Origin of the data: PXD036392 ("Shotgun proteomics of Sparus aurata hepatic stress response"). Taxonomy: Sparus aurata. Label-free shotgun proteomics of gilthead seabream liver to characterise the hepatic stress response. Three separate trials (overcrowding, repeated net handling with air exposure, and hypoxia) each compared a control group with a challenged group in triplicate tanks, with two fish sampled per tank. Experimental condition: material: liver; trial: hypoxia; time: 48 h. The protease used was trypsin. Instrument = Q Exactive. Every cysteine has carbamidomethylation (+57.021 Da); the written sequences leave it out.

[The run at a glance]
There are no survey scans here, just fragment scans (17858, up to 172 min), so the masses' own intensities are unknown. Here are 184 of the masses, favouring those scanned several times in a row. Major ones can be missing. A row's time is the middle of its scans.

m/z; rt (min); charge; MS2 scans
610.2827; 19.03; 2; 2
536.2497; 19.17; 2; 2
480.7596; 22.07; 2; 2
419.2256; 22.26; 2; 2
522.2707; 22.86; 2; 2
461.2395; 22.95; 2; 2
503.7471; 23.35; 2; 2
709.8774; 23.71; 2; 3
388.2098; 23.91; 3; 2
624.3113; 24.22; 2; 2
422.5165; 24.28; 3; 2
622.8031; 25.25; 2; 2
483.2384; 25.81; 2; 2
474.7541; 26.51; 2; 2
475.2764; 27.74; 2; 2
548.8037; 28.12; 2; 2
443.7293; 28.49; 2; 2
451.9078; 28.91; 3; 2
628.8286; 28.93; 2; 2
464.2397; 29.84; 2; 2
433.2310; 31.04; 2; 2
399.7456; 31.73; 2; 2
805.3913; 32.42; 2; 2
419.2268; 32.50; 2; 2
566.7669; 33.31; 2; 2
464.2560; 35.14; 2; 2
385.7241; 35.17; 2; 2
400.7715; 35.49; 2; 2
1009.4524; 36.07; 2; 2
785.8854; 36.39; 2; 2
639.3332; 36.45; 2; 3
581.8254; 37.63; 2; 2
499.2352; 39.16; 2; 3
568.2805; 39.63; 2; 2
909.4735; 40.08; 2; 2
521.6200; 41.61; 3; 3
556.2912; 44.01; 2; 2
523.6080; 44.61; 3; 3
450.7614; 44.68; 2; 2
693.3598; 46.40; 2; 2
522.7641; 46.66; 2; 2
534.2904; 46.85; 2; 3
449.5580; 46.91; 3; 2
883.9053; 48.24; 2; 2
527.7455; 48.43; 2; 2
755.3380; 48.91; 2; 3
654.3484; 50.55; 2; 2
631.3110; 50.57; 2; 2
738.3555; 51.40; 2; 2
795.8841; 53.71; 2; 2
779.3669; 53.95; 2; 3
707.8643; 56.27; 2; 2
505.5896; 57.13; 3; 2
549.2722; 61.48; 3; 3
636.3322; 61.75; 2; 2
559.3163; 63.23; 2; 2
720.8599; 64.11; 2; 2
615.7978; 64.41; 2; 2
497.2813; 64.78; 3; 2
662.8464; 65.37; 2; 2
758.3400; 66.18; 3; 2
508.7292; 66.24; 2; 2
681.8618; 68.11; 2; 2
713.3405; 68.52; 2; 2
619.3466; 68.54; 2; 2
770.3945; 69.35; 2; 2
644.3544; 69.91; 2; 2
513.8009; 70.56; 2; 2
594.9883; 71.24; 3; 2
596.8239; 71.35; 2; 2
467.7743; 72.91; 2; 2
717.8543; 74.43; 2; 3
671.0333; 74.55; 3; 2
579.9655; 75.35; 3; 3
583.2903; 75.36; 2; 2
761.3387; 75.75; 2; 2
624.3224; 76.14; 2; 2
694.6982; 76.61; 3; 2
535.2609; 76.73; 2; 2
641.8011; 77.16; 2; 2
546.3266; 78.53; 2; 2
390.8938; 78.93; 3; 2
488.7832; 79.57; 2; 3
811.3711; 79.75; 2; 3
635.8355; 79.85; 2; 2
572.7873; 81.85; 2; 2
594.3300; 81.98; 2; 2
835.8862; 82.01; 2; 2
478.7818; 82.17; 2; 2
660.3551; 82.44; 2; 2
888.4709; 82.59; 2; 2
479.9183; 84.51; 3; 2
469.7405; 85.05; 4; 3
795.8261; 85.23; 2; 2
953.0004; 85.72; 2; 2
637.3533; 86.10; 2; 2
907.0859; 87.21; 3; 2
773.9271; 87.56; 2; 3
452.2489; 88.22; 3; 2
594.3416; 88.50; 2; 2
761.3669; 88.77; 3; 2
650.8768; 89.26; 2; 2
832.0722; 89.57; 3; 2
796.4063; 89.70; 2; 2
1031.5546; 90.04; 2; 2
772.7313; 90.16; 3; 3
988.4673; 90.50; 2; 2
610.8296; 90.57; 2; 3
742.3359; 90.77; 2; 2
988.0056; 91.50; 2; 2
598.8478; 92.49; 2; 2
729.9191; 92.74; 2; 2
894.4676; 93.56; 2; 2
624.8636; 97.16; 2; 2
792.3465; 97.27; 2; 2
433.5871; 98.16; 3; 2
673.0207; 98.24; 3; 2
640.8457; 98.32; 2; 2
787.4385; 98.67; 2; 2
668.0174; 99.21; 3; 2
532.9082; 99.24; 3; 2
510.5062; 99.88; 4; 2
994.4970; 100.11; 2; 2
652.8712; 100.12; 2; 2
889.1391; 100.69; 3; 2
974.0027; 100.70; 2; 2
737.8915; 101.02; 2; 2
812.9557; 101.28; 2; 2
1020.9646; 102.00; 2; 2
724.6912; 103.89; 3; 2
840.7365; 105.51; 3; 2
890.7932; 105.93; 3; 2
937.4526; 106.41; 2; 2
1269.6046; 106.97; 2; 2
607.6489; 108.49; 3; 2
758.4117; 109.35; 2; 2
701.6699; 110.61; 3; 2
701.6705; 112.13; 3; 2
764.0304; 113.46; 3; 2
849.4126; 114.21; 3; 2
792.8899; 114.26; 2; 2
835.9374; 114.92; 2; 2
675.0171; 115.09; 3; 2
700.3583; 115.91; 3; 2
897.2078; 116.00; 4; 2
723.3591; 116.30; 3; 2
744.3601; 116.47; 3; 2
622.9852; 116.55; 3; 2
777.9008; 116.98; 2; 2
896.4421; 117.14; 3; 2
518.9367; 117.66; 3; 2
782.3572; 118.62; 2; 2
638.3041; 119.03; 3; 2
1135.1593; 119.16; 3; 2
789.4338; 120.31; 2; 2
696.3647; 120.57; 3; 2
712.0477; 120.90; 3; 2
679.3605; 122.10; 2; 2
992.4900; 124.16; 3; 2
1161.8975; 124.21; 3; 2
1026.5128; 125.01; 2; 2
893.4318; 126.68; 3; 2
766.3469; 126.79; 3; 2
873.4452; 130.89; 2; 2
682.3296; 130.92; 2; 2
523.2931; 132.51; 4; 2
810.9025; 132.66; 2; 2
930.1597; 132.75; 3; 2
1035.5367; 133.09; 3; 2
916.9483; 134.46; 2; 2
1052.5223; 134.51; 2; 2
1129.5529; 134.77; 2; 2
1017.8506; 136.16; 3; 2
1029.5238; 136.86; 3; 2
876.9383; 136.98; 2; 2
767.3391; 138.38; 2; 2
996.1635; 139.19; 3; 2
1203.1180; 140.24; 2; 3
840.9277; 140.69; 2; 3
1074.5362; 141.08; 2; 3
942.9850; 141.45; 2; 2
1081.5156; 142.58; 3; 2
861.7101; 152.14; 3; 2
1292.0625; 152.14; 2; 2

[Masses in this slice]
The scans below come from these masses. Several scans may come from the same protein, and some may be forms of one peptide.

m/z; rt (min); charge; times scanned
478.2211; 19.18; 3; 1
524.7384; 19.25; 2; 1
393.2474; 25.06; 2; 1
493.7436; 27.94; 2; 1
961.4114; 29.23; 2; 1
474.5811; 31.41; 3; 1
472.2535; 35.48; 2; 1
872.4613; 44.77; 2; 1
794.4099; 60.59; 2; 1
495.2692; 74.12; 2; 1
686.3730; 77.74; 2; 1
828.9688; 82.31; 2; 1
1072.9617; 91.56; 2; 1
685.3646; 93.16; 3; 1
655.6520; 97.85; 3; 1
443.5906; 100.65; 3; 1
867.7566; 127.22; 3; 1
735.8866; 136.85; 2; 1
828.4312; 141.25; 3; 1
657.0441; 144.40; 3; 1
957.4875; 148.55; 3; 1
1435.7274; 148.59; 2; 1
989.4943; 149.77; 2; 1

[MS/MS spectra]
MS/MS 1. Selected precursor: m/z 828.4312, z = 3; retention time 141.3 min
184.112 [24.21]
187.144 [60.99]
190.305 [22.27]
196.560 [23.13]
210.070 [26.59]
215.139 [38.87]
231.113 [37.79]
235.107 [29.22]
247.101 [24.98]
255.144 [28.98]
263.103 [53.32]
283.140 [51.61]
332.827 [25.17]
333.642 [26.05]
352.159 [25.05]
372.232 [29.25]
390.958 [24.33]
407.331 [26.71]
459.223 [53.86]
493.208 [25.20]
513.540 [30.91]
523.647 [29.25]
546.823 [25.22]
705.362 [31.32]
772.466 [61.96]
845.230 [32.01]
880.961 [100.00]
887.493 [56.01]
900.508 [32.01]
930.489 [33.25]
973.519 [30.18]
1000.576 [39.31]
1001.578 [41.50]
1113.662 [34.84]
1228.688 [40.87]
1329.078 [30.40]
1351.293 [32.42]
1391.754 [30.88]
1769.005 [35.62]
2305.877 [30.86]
Annotated peaks: 772.466 (y_7); 887.493 (y_8); 1000.576 (y_9); 1113.662 (y_10); 1228.688 (y_11); 1391.754 (y_12); 880.961 (y_16²⁺); 930.489 (y_17²⁺); 263.103 (b_2); 493.208 (b_4-H2O); 705.362 (b_6-H2O); 235.107 (a_2); 283.140 (internal-PGQ); 1001.578 (y_9 13C)
Putative peptide: FDFTLVPGQSYDLLDTGTLRPK
Confidence in the match: 0.90

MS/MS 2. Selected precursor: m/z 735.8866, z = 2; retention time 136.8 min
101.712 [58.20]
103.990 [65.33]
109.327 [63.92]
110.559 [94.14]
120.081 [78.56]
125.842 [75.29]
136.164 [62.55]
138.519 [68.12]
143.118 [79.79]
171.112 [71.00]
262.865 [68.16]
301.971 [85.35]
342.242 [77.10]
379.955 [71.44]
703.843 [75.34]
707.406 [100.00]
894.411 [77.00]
Annotated peaks: 707.406 (y_6); 171.112 (b_2); 143.118 (a_2); 120.081 (F immonium)
Putative peptide: GLVFDTMYGNLLK
Confidence in the match: 0.60
Other possibilities: another sequence or form (prob. 0.40)

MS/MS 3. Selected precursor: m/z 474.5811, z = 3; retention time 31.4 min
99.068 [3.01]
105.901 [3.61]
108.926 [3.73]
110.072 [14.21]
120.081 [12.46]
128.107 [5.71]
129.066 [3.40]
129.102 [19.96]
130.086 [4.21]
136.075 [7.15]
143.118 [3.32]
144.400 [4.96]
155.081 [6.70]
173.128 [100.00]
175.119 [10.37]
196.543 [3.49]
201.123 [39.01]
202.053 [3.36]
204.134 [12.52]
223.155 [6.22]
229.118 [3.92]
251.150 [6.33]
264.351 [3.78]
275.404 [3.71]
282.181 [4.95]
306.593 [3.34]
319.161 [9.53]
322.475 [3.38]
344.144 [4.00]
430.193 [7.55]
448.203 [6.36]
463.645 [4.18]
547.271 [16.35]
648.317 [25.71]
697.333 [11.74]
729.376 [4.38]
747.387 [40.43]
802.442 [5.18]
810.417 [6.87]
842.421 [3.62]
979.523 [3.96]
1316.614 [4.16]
Annotated peaks: -
Putative peptide: no peptide assigned

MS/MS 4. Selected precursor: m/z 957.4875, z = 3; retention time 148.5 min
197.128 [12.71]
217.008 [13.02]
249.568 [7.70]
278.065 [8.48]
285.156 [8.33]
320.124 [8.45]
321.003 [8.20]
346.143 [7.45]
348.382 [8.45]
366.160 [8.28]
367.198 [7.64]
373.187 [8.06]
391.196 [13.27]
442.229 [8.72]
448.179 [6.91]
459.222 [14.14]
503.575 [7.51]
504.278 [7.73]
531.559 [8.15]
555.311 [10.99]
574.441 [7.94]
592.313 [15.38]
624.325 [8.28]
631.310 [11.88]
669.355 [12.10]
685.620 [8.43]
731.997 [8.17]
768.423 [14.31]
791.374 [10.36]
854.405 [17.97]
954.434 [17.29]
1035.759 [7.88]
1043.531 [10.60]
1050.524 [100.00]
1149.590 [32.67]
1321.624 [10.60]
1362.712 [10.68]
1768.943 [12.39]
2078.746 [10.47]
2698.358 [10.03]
Annotated peaks: 592.313 (y_6); 854.405 (y_8); 1050.524 (y_10); 1149.590 (y_11); 1362.712 (y_13); 320.124 (b_3); 791.374 (b_8); 954.434 (b_9); 197.128 (internal-VP); 285.156 (internal-VAN); 373.187 (internal-LGMA); 459.222 (internal-PVFD); 555.311 (internal-PSISVA); 631.310 (internal-PVFDTA)
Putative peptide: FDGVLGMAYPSISVANVVPVFDTAMAAK
Confidence in the match: 0.90

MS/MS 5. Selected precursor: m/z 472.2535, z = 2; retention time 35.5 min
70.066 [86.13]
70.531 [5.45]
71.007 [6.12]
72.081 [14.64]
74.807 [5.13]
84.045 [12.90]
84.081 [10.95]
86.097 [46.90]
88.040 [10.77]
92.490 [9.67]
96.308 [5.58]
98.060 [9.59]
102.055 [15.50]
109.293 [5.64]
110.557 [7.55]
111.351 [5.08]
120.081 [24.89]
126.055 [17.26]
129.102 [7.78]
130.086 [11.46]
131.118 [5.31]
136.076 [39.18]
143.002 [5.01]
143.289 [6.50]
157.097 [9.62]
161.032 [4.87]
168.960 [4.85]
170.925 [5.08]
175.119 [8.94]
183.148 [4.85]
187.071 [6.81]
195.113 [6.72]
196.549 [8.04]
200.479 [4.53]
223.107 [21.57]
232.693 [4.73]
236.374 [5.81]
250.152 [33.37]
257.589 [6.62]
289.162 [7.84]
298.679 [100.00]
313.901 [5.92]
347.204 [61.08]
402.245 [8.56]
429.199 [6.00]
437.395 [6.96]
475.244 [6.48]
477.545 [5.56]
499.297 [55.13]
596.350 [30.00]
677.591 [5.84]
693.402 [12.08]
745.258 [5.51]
Annotated peaks: 175.119 (y_1); 289.162 (y_3); 402.245 (y_4); 499.297 (y_5); 250.152 (y_5²⁺); 596.350 (y_6); 298.679 (y_6²⁺); 693.402 (y_7); 347.204 (y_7²⁺); 223.107 (a_2); 195.113 (internal-PP); 70.066 (P immonium); 86.097 (L/I immonium); 136.076 (Y immonium)
Putative peptide: YSPPPIGGR
Confidence in the match: 0.90

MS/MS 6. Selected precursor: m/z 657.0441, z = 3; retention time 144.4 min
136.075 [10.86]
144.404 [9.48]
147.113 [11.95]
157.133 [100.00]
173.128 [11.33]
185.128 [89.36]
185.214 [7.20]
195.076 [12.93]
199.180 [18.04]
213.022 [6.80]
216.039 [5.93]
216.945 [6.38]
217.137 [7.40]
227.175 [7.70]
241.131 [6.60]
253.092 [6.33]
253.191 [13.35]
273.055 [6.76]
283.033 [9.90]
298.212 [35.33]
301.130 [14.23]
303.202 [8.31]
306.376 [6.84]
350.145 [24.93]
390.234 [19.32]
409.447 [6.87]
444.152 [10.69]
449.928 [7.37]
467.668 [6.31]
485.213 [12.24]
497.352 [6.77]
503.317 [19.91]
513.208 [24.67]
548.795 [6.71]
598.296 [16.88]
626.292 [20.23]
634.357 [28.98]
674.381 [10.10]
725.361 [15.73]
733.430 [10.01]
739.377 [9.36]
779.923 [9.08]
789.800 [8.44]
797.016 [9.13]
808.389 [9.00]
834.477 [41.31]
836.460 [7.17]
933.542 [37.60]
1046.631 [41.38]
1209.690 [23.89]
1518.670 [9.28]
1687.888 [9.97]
Annotated peaks: 147.113 (y_1); 303.202 (y_3); 390.234 (y_4); 503.317 (y_5); 634.357 (y_6); 733.430 (y_7); 834.477 (y_8); 933.542 (y_9); 1046.631 (y_10); 1209.690 (y_11); 779.923 (y_14²⁺); 836.460 (y_15²⁺); 185.128 (b_2); 298.212 (b_3); 157.133 (a_2); 199.180 (internal-LL-CO); 227.175 (internal-LL); 253.092 (internal-DH); 301.130 (internal-HY); 350.145 (internal-PDH); 513.208 (internal-PDHY); 626.292 (internal-PDHYL); 725.361 (internal-PDHYLV); 136.075 (Y immonium)
Putative peptide: ALLLPDHYLVTVMLSGVK
Confidence in the match: 0.99

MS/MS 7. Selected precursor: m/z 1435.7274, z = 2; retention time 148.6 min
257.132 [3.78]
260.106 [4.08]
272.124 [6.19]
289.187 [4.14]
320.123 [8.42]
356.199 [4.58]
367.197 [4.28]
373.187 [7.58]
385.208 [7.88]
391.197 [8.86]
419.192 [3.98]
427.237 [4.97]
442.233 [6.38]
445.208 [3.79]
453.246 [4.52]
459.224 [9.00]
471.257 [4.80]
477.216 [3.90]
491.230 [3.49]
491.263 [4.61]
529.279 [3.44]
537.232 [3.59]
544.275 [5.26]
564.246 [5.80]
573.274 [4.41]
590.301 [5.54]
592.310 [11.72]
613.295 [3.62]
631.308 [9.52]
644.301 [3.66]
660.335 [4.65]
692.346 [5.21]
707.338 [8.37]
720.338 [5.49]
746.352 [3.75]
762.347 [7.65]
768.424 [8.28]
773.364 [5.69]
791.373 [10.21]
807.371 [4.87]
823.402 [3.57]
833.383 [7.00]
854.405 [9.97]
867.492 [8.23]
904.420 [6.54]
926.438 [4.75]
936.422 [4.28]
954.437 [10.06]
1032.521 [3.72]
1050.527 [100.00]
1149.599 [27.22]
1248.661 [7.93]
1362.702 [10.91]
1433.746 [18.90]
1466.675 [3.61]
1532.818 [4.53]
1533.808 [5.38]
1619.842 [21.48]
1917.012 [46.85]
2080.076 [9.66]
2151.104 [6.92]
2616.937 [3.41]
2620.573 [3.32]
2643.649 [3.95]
The same neutral mass as scan 4, in a different charge state and at about the same time. Recurring here: scan 4's b_3, b_8, b_9, y_6, y_8, y_10, y_11 and y_13.
Annotated peaks: 289.187 (y_3); 491.263 (y_5); 592.310 (y_6); 707.338 (y_7); 854.405 (y_8); 1050.527 (y_10); 1149.599 (y_11); 1248.661 (y_12); 1362.702 (y_13); 1433.746 (y_14); 1532.818 (y_15); 1619.842 (y_16); 1917.012 (y_19); 2080.076 (y_20); 2151.104 (y_21); 320.123 (b_3); 419.192 (b_4); 720.338 (b_7); 791.373 (b_8); 954.437 (b_9); 1032.521 (y_10-H2O); 773.364 (b_8-H2O); 936.422 (b_9-H2O); 391.197 (a_4); 692.346 (a_7); 926.438 (a_9); 260.106 (internal-GMA); 272.124 (internal-DGV); 373.187 (internal-LGMA); 385.208 (internal-DGVL); 459.224 (internal-PVFD); 631.308 (internal-PVFDTA)
Putative peptide: FDGVLGMAYPSISVANVVPVFDTAMAAK
Confidence in the match: 0.99

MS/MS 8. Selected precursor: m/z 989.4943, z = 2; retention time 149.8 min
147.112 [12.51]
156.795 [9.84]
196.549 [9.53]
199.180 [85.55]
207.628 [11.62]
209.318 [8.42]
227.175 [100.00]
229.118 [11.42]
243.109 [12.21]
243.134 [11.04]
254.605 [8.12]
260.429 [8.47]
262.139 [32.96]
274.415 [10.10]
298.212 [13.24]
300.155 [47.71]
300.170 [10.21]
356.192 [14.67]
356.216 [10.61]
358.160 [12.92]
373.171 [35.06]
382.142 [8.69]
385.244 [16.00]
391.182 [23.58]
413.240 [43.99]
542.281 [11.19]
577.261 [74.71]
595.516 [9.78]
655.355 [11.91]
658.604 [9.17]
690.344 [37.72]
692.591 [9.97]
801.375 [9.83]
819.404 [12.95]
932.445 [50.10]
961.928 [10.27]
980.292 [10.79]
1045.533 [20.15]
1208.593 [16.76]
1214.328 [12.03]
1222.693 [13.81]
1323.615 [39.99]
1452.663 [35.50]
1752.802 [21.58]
Annotated peaks: 147.112 (y_1); 262.139 (y_2); 391.182 (y_3); 577.261 (y_4); 690.344 (y_5); 932.445 (y_7); 1045.533 (y_8); 1208.593 (y_9); 1323.615 (y_10); 1452.663 (y_11); 227.175 (b_2); 298.212 (b_3); 413.240 (b_4); 373.171 (y_3-H2O); 801.375 (y_6-NH3); 199.180 (a_2); 385.244 (a_4); 229.118 (internal-DL); 243.109 (internal-NQ); 243.134 (internal-LE); 300.155 (internal-LAD); 300.170 (internal-LW); 356.192 (internal-LNQ); 358.160 (internal-DLE)
Putative peptide: LLADLEDYLNQLWEDK
Confidence in the match: 0.99

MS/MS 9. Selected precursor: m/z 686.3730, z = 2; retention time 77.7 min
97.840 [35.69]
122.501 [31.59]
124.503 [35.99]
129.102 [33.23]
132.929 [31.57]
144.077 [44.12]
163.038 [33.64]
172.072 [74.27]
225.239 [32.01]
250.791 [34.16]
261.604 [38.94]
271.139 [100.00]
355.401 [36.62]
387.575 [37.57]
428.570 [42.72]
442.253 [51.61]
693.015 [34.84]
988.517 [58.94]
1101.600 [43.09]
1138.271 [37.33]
Annotated peaks: 988.517 (y_8); 1101.600 (y_9); 172.072 (b_2); 271.139 (b_3); 129.102 (y_1-H2O); 144.077 (a_2)
Putative peptide: NGVISWLRPDSK
Confidence in the match: 0.90

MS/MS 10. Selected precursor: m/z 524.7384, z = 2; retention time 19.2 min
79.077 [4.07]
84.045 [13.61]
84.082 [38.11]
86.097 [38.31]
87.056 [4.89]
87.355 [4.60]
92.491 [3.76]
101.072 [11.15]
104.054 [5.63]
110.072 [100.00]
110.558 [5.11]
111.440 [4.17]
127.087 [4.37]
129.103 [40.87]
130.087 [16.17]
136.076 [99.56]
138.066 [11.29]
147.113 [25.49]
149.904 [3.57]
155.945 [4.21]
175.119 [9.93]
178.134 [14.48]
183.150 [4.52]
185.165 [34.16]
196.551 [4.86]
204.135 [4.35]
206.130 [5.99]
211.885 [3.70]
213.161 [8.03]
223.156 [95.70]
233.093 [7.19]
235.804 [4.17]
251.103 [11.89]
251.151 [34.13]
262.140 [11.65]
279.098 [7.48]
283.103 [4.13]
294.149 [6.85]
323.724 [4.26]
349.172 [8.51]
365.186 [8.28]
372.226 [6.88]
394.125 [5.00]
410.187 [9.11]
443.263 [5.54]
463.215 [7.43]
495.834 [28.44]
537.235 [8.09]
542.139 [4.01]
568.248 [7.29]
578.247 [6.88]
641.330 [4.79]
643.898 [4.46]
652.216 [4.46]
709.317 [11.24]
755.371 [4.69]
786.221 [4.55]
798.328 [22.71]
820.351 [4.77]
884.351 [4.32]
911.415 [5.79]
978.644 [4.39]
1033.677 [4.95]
Annotated peaks: 147.113 (y_1); 262.140 (y_2); 349.172 (y_3); 463.215 (y_4); 578.247 (y_5); 798.328 (y_7); 911.415 (y_8); 251.151 (b_2); 129.103 (y_1-H2O); 130.087 (y_1-NH3); 568.248 (b_5-H2O); 884.351 (b_8-H2O); 223.156 (a_2); 251.103 (internal-YD-CO); 279.098 (internal-YD); 84.082 (K-NH3 immonium); 86.097 (L/I immonium); 87.056 (N immonium); 110.072 (H immonium); 136.076 (Y immonium)
Putative peptide: HIGYDNSDK
Confidence in the match: 0.99

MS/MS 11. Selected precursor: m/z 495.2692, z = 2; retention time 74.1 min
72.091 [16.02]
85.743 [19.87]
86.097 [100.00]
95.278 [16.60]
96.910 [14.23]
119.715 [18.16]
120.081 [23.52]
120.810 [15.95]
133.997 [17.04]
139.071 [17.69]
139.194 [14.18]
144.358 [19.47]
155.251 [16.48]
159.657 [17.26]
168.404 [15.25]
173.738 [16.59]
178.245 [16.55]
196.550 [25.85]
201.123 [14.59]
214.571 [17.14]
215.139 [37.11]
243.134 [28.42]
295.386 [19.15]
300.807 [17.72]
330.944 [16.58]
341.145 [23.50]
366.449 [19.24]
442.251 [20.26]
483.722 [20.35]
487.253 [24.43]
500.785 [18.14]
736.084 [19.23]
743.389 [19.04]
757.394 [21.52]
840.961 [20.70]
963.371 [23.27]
Annotated peaks: 487.253 (y_4); 243.134 (b_2); 215.139 (a_2); 341.145 (internal-PDQ); 86.097 (L/I immonium); 120.081 (F immonium)
Putative peptide: LELFPDQK
Confidence in the match: 0.85
Other possibilities: another sequence or form (prob. 0.15)

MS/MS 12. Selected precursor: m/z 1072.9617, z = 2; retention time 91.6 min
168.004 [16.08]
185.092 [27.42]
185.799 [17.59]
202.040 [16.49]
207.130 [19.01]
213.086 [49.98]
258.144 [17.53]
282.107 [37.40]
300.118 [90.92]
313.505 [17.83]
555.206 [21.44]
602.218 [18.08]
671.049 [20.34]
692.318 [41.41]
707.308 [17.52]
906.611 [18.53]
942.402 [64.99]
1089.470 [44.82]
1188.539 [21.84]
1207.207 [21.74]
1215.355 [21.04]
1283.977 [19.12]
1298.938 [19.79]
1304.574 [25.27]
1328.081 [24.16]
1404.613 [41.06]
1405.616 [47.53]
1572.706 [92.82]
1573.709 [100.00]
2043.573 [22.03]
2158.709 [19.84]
Annotated peaks: 942.402 (y_8); 1089.470 (y_9); 1188.539 (y_10); 1404.613 (y_12); 1572.706 (y_14); 258.144 (y_2-H2O); 555.206 (b_6-H2O); 282.107 (internal-SPD-H2O); 300.118 (internal-SPD); 1405.616 (y_12 13C); 1573.709 (y_14 13C)
Putative peptide: EGSPDSPATDVFSYSEEAEK
Confidence in the match: 0.90

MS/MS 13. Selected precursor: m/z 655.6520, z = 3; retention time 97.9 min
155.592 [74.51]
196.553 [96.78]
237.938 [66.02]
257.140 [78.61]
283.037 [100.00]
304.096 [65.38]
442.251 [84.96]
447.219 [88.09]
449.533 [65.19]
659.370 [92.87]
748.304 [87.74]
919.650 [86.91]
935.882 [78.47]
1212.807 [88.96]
Annotated peaks: 447.219 (y_4); 659.370 (y_6); 748.304 (b_7); 257.140 (a_2)
Putative peptide: HFSGFGDISTNAAIVANDK at M+1
Confidence in the match: 0.35
Other possibilities: another sequence or form (prob. 0.65)

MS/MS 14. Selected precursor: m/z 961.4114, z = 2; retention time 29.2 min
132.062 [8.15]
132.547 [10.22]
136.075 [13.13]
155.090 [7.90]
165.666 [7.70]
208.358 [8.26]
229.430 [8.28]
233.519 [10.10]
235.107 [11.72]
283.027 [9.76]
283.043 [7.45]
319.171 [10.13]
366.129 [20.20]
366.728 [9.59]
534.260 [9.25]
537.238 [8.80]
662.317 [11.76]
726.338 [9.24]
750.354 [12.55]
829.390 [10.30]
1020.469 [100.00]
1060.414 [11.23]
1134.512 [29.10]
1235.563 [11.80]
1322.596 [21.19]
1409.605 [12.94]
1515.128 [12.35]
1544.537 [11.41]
Annotated peaks: 319.171 (y_3); 534.260 (y_5); 662.317 (y_6); 1020.469 (y_10); 1134.512 (y_11); 1235.563 (y_12); 1322.596 (y_13); 1409.605 (y_14); 366.129 (b_3); 235.107 (internal-FS); 136.075 (Y immonium)
Putative peptide: YSDFSSTNPSSSQSQGSR
Confidence in the match: 0.99

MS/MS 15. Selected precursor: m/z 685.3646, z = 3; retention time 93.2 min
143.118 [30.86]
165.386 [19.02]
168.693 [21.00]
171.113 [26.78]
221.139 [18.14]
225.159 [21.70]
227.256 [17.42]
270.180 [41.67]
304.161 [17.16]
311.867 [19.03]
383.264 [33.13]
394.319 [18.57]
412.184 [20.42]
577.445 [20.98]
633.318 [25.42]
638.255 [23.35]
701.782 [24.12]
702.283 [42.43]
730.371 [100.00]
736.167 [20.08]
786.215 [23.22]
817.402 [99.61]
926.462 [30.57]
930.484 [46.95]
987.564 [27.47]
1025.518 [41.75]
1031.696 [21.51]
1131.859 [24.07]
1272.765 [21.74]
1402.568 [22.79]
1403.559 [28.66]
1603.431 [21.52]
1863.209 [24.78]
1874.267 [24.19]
Annotated peaks: 304.161 (y_2); 633.318 (y_5); 730.371 (y_6); 817.402 (y_7); 930.484 (y_8); 926.462 (b_9); 1025.518 (b_10); 412.184 (internal-PQDA)
Putative peptide: SKPQDALEGVVLSPSLEER
Confidence in the match: 0.90

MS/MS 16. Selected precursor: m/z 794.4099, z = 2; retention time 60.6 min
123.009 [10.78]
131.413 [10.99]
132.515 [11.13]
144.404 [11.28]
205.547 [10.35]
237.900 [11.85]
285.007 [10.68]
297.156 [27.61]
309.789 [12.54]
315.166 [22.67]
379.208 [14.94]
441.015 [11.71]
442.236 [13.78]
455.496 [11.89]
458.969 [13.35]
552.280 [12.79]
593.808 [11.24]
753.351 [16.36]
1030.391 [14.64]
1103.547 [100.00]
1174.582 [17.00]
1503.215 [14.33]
Annotated peaks: 379.208 (y_3); 753.351 (y_7); 1103.547 (y_11); 552.280 (y_11²⁺); 1174.582 (y_12); 315.166 (b_3); 297.156 (b_3-H2O)
Putative peptide: VNTVAPGPVSGTEGFR
Confidence in the match: 0.90

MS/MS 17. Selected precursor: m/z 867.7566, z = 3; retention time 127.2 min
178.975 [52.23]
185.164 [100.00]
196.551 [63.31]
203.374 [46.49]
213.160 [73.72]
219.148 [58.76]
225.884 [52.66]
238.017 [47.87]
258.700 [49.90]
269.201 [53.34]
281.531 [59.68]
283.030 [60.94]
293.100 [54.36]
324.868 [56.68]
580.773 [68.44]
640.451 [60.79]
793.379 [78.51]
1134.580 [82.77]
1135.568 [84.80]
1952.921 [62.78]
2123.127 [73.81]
Annotated peaks: 793.379 (y_7); 1134.580 (y_10); 213.160 (b_2); 185.164 (a_2)
Putative peptide: VLFEMGPEYSNTVELVSFHSTSK
Confidence in the match: 0.60
Other possibilities: another sequence or form (prob. 0.40)

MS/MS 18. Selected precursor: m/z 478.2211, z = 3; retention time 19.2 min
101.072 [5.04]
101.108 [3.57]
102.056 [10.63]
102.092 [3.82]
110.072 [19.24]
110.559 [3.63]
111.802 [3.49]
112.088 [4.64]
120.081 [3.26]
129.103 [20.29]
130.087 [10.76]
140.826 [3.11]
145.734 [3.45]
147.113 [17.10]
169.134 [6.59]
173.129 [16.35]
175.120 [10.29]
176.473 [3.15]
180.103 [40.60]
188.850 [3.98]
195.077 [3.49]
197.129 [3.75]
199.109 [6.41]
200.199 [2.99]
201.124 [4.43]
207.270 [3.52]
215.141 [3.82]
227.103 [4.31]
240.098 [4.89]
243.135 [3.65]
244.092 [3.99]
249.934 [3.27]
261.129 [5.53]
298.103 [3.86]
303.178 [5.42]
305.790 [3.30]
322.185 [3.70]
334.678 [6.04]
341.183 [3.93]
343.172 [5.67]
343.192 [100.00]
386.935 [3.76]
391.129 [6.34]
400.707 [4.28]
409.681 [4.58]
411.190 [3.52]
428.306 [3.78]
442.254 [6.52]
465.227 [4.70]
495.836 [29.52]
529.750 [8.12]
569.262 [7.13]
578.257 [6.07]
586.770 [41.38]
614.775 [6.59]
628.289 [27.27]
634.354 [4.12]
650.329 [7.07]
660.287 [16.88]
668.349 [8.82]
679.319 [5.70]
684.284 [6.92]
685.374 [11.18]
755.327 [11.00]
Annotated peaks: 175.120 (y_1); 303.178 (y_2); 685.374 (y_5); 343.192 (y_5²⁺); 400.707 (y_6²⁺); 465.227 (y_7²⁺); 529.750 (y_8²⁺); 586.770 (y_9²⁺); 660.287 (y_10²⁺); 261.129 (b_2); 442.254 (y_3-NH3); 668.349 (y_5-NH3); 334.678 (y_5-NH3²⁺); 578.257 (y_9-NH3²⁺); 628.289 (y_10-CH4SO²⁺); 197.129 (b_2-CH4SO); 569.262 (b_5-CH4SO); 684.284 (b_6-CH4SO); 391.129 (internal-M[Oxidation]NE); 101.072 (Q immonium); 102.056 (E immonium); 112.088 (R-NH3 immonium)
Putative peptide: IM[Oxidation]NEEDPERQR
Confidence in the match: 0.99

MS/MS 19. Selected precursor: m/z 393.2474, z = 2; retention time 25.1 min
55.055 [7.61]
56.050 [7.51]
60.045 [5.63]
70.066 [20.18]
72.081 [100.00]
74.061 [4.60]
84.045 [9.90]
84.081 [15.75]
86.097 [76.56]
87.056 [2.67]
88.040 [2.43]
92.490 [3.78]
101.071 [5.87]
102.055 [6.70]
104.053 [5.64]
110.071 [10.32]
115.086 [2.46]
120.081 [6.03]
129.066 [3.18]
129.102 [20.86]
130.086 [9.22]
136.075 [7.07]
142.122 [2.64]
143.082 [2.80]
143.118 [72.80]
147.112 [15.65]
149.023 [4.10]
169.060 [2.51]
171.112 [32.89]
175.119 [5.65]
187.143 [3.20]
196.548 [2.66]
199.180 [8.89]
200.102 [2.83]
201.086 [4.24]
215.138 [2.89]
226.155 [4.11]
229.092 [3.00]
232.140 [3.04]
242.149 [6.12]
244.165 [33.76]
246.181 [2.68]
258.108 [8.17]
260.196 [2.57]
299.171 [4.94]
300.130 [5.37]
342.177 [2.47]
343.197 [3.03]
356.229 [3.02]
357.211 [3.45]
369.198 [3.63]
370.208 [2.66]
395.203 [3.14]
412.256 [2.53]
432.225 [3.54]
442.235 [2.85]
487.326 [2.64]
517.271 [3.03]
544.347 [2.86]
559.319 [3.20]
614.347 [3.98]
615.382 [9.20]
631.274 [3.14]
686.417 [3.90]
Annotated peaks: 147.112 (y_1); 246.181 (y_2); 487.326 (y_4); 244.165 (y_4²⁺); 544.347 (y_5); 615.382 (y_6); 686.417 (y_7); 171.112 (b_2); 242.149 (b_3); 299.171 (b_4); 412.256 (b_5); 129.102 (y_1-H2O); 130.086 (y_1-NH3); 356.229 (y_3-H2O); 357.211 (y_3-NH3); 143.118 (a_2); 115.086 (internal-AA-CO); 129.066 (internal-AG); 143.082 (internal-AA); 200.102 (internal-AAG); 370.208 (internal-AGLQ); 72.081 (V immonium); 84.045 (Q-NH3 immonium); 84.081 (K-NH3 immonium); 86.097 (L/I immonium); 101.071 (Q immonium)
Putative peptide: VAAGLQVK
Confidence in the match: 0.99

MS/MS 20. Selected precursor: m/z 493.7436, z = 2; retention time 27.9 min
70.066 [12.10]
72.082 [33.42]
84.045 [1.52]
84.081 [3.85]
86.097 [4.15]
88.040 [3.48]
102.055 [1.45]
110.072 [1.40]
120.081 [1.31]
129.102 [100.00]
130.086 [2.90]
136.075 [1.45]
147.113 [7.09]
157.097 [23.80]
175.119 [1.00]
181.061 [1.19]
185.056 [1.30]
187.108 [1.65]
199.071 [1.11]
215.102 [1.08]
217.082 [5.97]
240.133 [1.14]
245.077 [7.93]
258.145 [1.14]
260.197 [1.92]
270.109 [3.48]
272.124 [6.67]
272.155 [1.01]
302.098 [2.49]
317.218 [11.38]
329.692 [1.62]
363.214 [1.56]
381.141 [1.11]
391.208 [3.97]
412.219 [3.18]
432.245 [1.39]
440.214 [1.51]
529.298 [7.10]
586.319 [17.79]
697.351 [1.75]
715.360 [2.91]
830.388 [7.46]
Annotated peaks: 147.113 (y_1); 260.197 (y_2); 317.218 (y_3); 432.245 (y_4); 529.298 (y_5); 586.319 (y_6); 715.360 (y_7); 830.388 (y_8); 157.097 (b_2); 272.124 (b_3); 130.086 (y_1-NH3); 697.351 (y_7-H2O); 129.102 (a_2); 187.108 (internal-VD-CO); 215.102 (internal-VD); 217.082 (internal-DE-CO); 245.077 (internal-DE); 270.109 (internal-GPD); 302.098 (internal-DEG); 70.066 (P immonium); 72.082 (V immonium); 84.045 (E-H2O immonium); 84.081 (K-NH3 immonium); 86.097 (L/I immonium); 88.040 (D immonium); 102.055 (E immonium)
Putative peptide: GVDEGPDGLK
Confidence in the match: 0.99

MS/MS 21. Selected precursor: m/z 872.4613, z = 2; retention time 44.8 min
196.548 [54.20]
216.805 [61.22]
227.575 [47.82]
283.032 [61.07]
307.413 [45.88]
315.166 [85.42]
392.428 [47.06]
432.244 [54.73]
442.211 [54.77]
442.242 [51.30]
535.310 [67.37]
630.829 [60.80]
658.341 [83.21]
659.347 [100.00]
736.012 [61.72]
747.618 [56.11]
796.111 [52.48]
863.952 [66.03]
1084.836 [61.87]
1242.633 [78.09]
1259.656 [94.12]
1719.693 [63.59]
Against scan 16, this peptide measures about 156.10 Da heavier. Recurring here: that scan's b_3. Moved by the same mass: that scan's y_3 to 535.310 (y_4 here), y_11 to 1259.656 (y_12 here).
Annotated peaks: 535.310 (y_4); 1259.656 (y_12); 315.166 (b_3); 1242.633 (y_12-NH3); 863.952 (prec-NH3²⁺)
Putative peptide: VNTVAPGPVSGTEGFRR
Confidence in the match: 0.60
Other possibilities: another sequence or form (prob. 0.40)

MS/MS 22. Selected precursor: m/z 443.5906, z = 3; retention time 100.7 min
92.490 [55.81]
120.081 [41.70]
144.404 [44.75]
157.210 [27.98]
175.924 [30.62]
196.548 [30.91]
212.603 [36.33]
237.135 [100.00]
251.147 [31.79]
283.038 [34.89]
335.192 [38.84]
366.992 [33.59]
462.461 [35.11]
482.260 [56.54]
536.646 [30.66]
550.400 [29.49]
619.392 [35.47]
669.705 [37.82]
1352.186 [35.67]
Annotated peaks: 335.192 (y_3); 482.260 (y_4); 237.135 (b_2); 619.392 (b_6); 120.081 (F immonium)
Putative peptide: VHLVGIDIFTSK
Confidence in the match: 0.90

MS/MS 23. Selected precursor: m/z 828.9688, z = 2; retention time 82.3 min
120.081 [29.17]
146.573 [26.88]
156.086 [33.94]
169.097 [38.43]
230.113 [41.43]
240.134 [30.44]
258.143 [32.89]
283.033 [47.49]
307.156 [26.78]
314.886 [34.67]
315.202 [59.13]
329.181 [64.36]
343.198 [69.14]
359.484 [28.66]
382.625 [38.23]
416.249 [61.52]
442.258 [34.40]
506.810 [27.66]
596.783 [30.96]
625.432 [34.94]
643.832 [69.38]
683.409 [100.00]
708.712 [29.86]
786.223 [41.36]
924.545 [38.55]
Annotated peaks: 315.202 (y_3); 416.249 (y_4); 683.409 (y_7); 924.545 (y_10); 258.143 (b_3); 329.181 (b_4); 442.258 (b_5); 169.097 (b_2-H2O); 240.134 (b_3-H2O); 230.113 (internal-SAA); 343.198 (internal-SAAL)
Putative peptide: VSAALYQAAVPAVTPAK
Confidence in the match: 0.90

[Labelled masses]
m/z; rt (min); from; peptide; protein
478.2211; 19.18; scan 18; IM[Oxidation]NEEDPERQR; CCDC47
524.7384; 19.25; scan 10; HIGYDNSDK; MAT1A
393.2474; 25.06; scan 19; VAAGLQVK; KPNB1
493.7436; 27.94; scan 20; GVDEGPDGLK; GPD1
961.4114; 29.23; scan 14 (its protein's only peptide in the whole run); YSDFSSTNPSSSQSQGSR; CD97 antigen-like (A0A671WI14) (rests on one peptide)
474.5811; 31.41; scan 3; unknown; -
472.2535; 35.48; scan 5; YSPPPIGGR; -
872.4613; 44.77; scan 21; VNTVAPGPVSGTEGFRR (uncertain); DECR2, if the peptide is right
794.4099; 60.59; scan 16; VNTVAPGPVSGTEGFR; DECR2
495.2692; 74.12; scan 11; LELFPDQK; tprkb
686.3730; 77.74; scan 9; NGVISWLRPDSK; MAT1A
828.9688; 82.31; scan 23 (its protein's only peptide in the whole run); VSAALYQAAVPAVTPAK; KRTCAP2 (rests on one peptide)
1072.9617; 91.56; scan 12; EGSPDSPATDVFSYSEEAEK; PSMD12
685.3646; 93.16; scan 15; SKPQDALEGVVLSPSLEER; ATAD3A
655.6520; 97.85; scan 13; HFSGFGDISTNAAIVANDK at M+1 (only a guess); a variant or close relative of HBE1, if the peptide is right
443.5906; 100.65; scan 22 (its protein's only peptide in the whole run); VHLVGIDIFTSK; eif5a2 (rests on one peptide)
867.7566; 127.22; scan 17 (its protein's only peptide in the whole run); VLFEMGPEYSNTVELVSFHSTSK (uncertain); alanine transaminase (Q6K0C2), if the peptide is right (rests on one peptide)
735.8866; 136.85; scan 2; GLVFDTMYGNLLK (uncertain); nt5c2b, if the peptide is right
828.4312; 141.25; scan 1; FDFTLVPGQSYDLLDTGTLRPK; Cholesterol 24-hydroxylase (A0A671V6V6)
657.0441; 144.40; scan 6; ALLLPDHYLVTVMLSGVK; SND1
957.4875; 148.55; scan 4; FDGVLGMAYPSISVANVVPVFDTAMAAK; napsa
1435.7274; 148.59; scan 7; FDGVLGMAYPSISVANVVPVFDTAMAAK; napsa
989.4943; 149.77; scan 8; LLADLEDYLNQLWEDK; EIF3C

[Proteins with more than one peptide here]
- Scans 9 and 10: 2 peptides of S-adenosylmethionine synthase (MAT1A, A0A671YP32). These scans cover residues 89-97 and 170-181 of its 395 residues.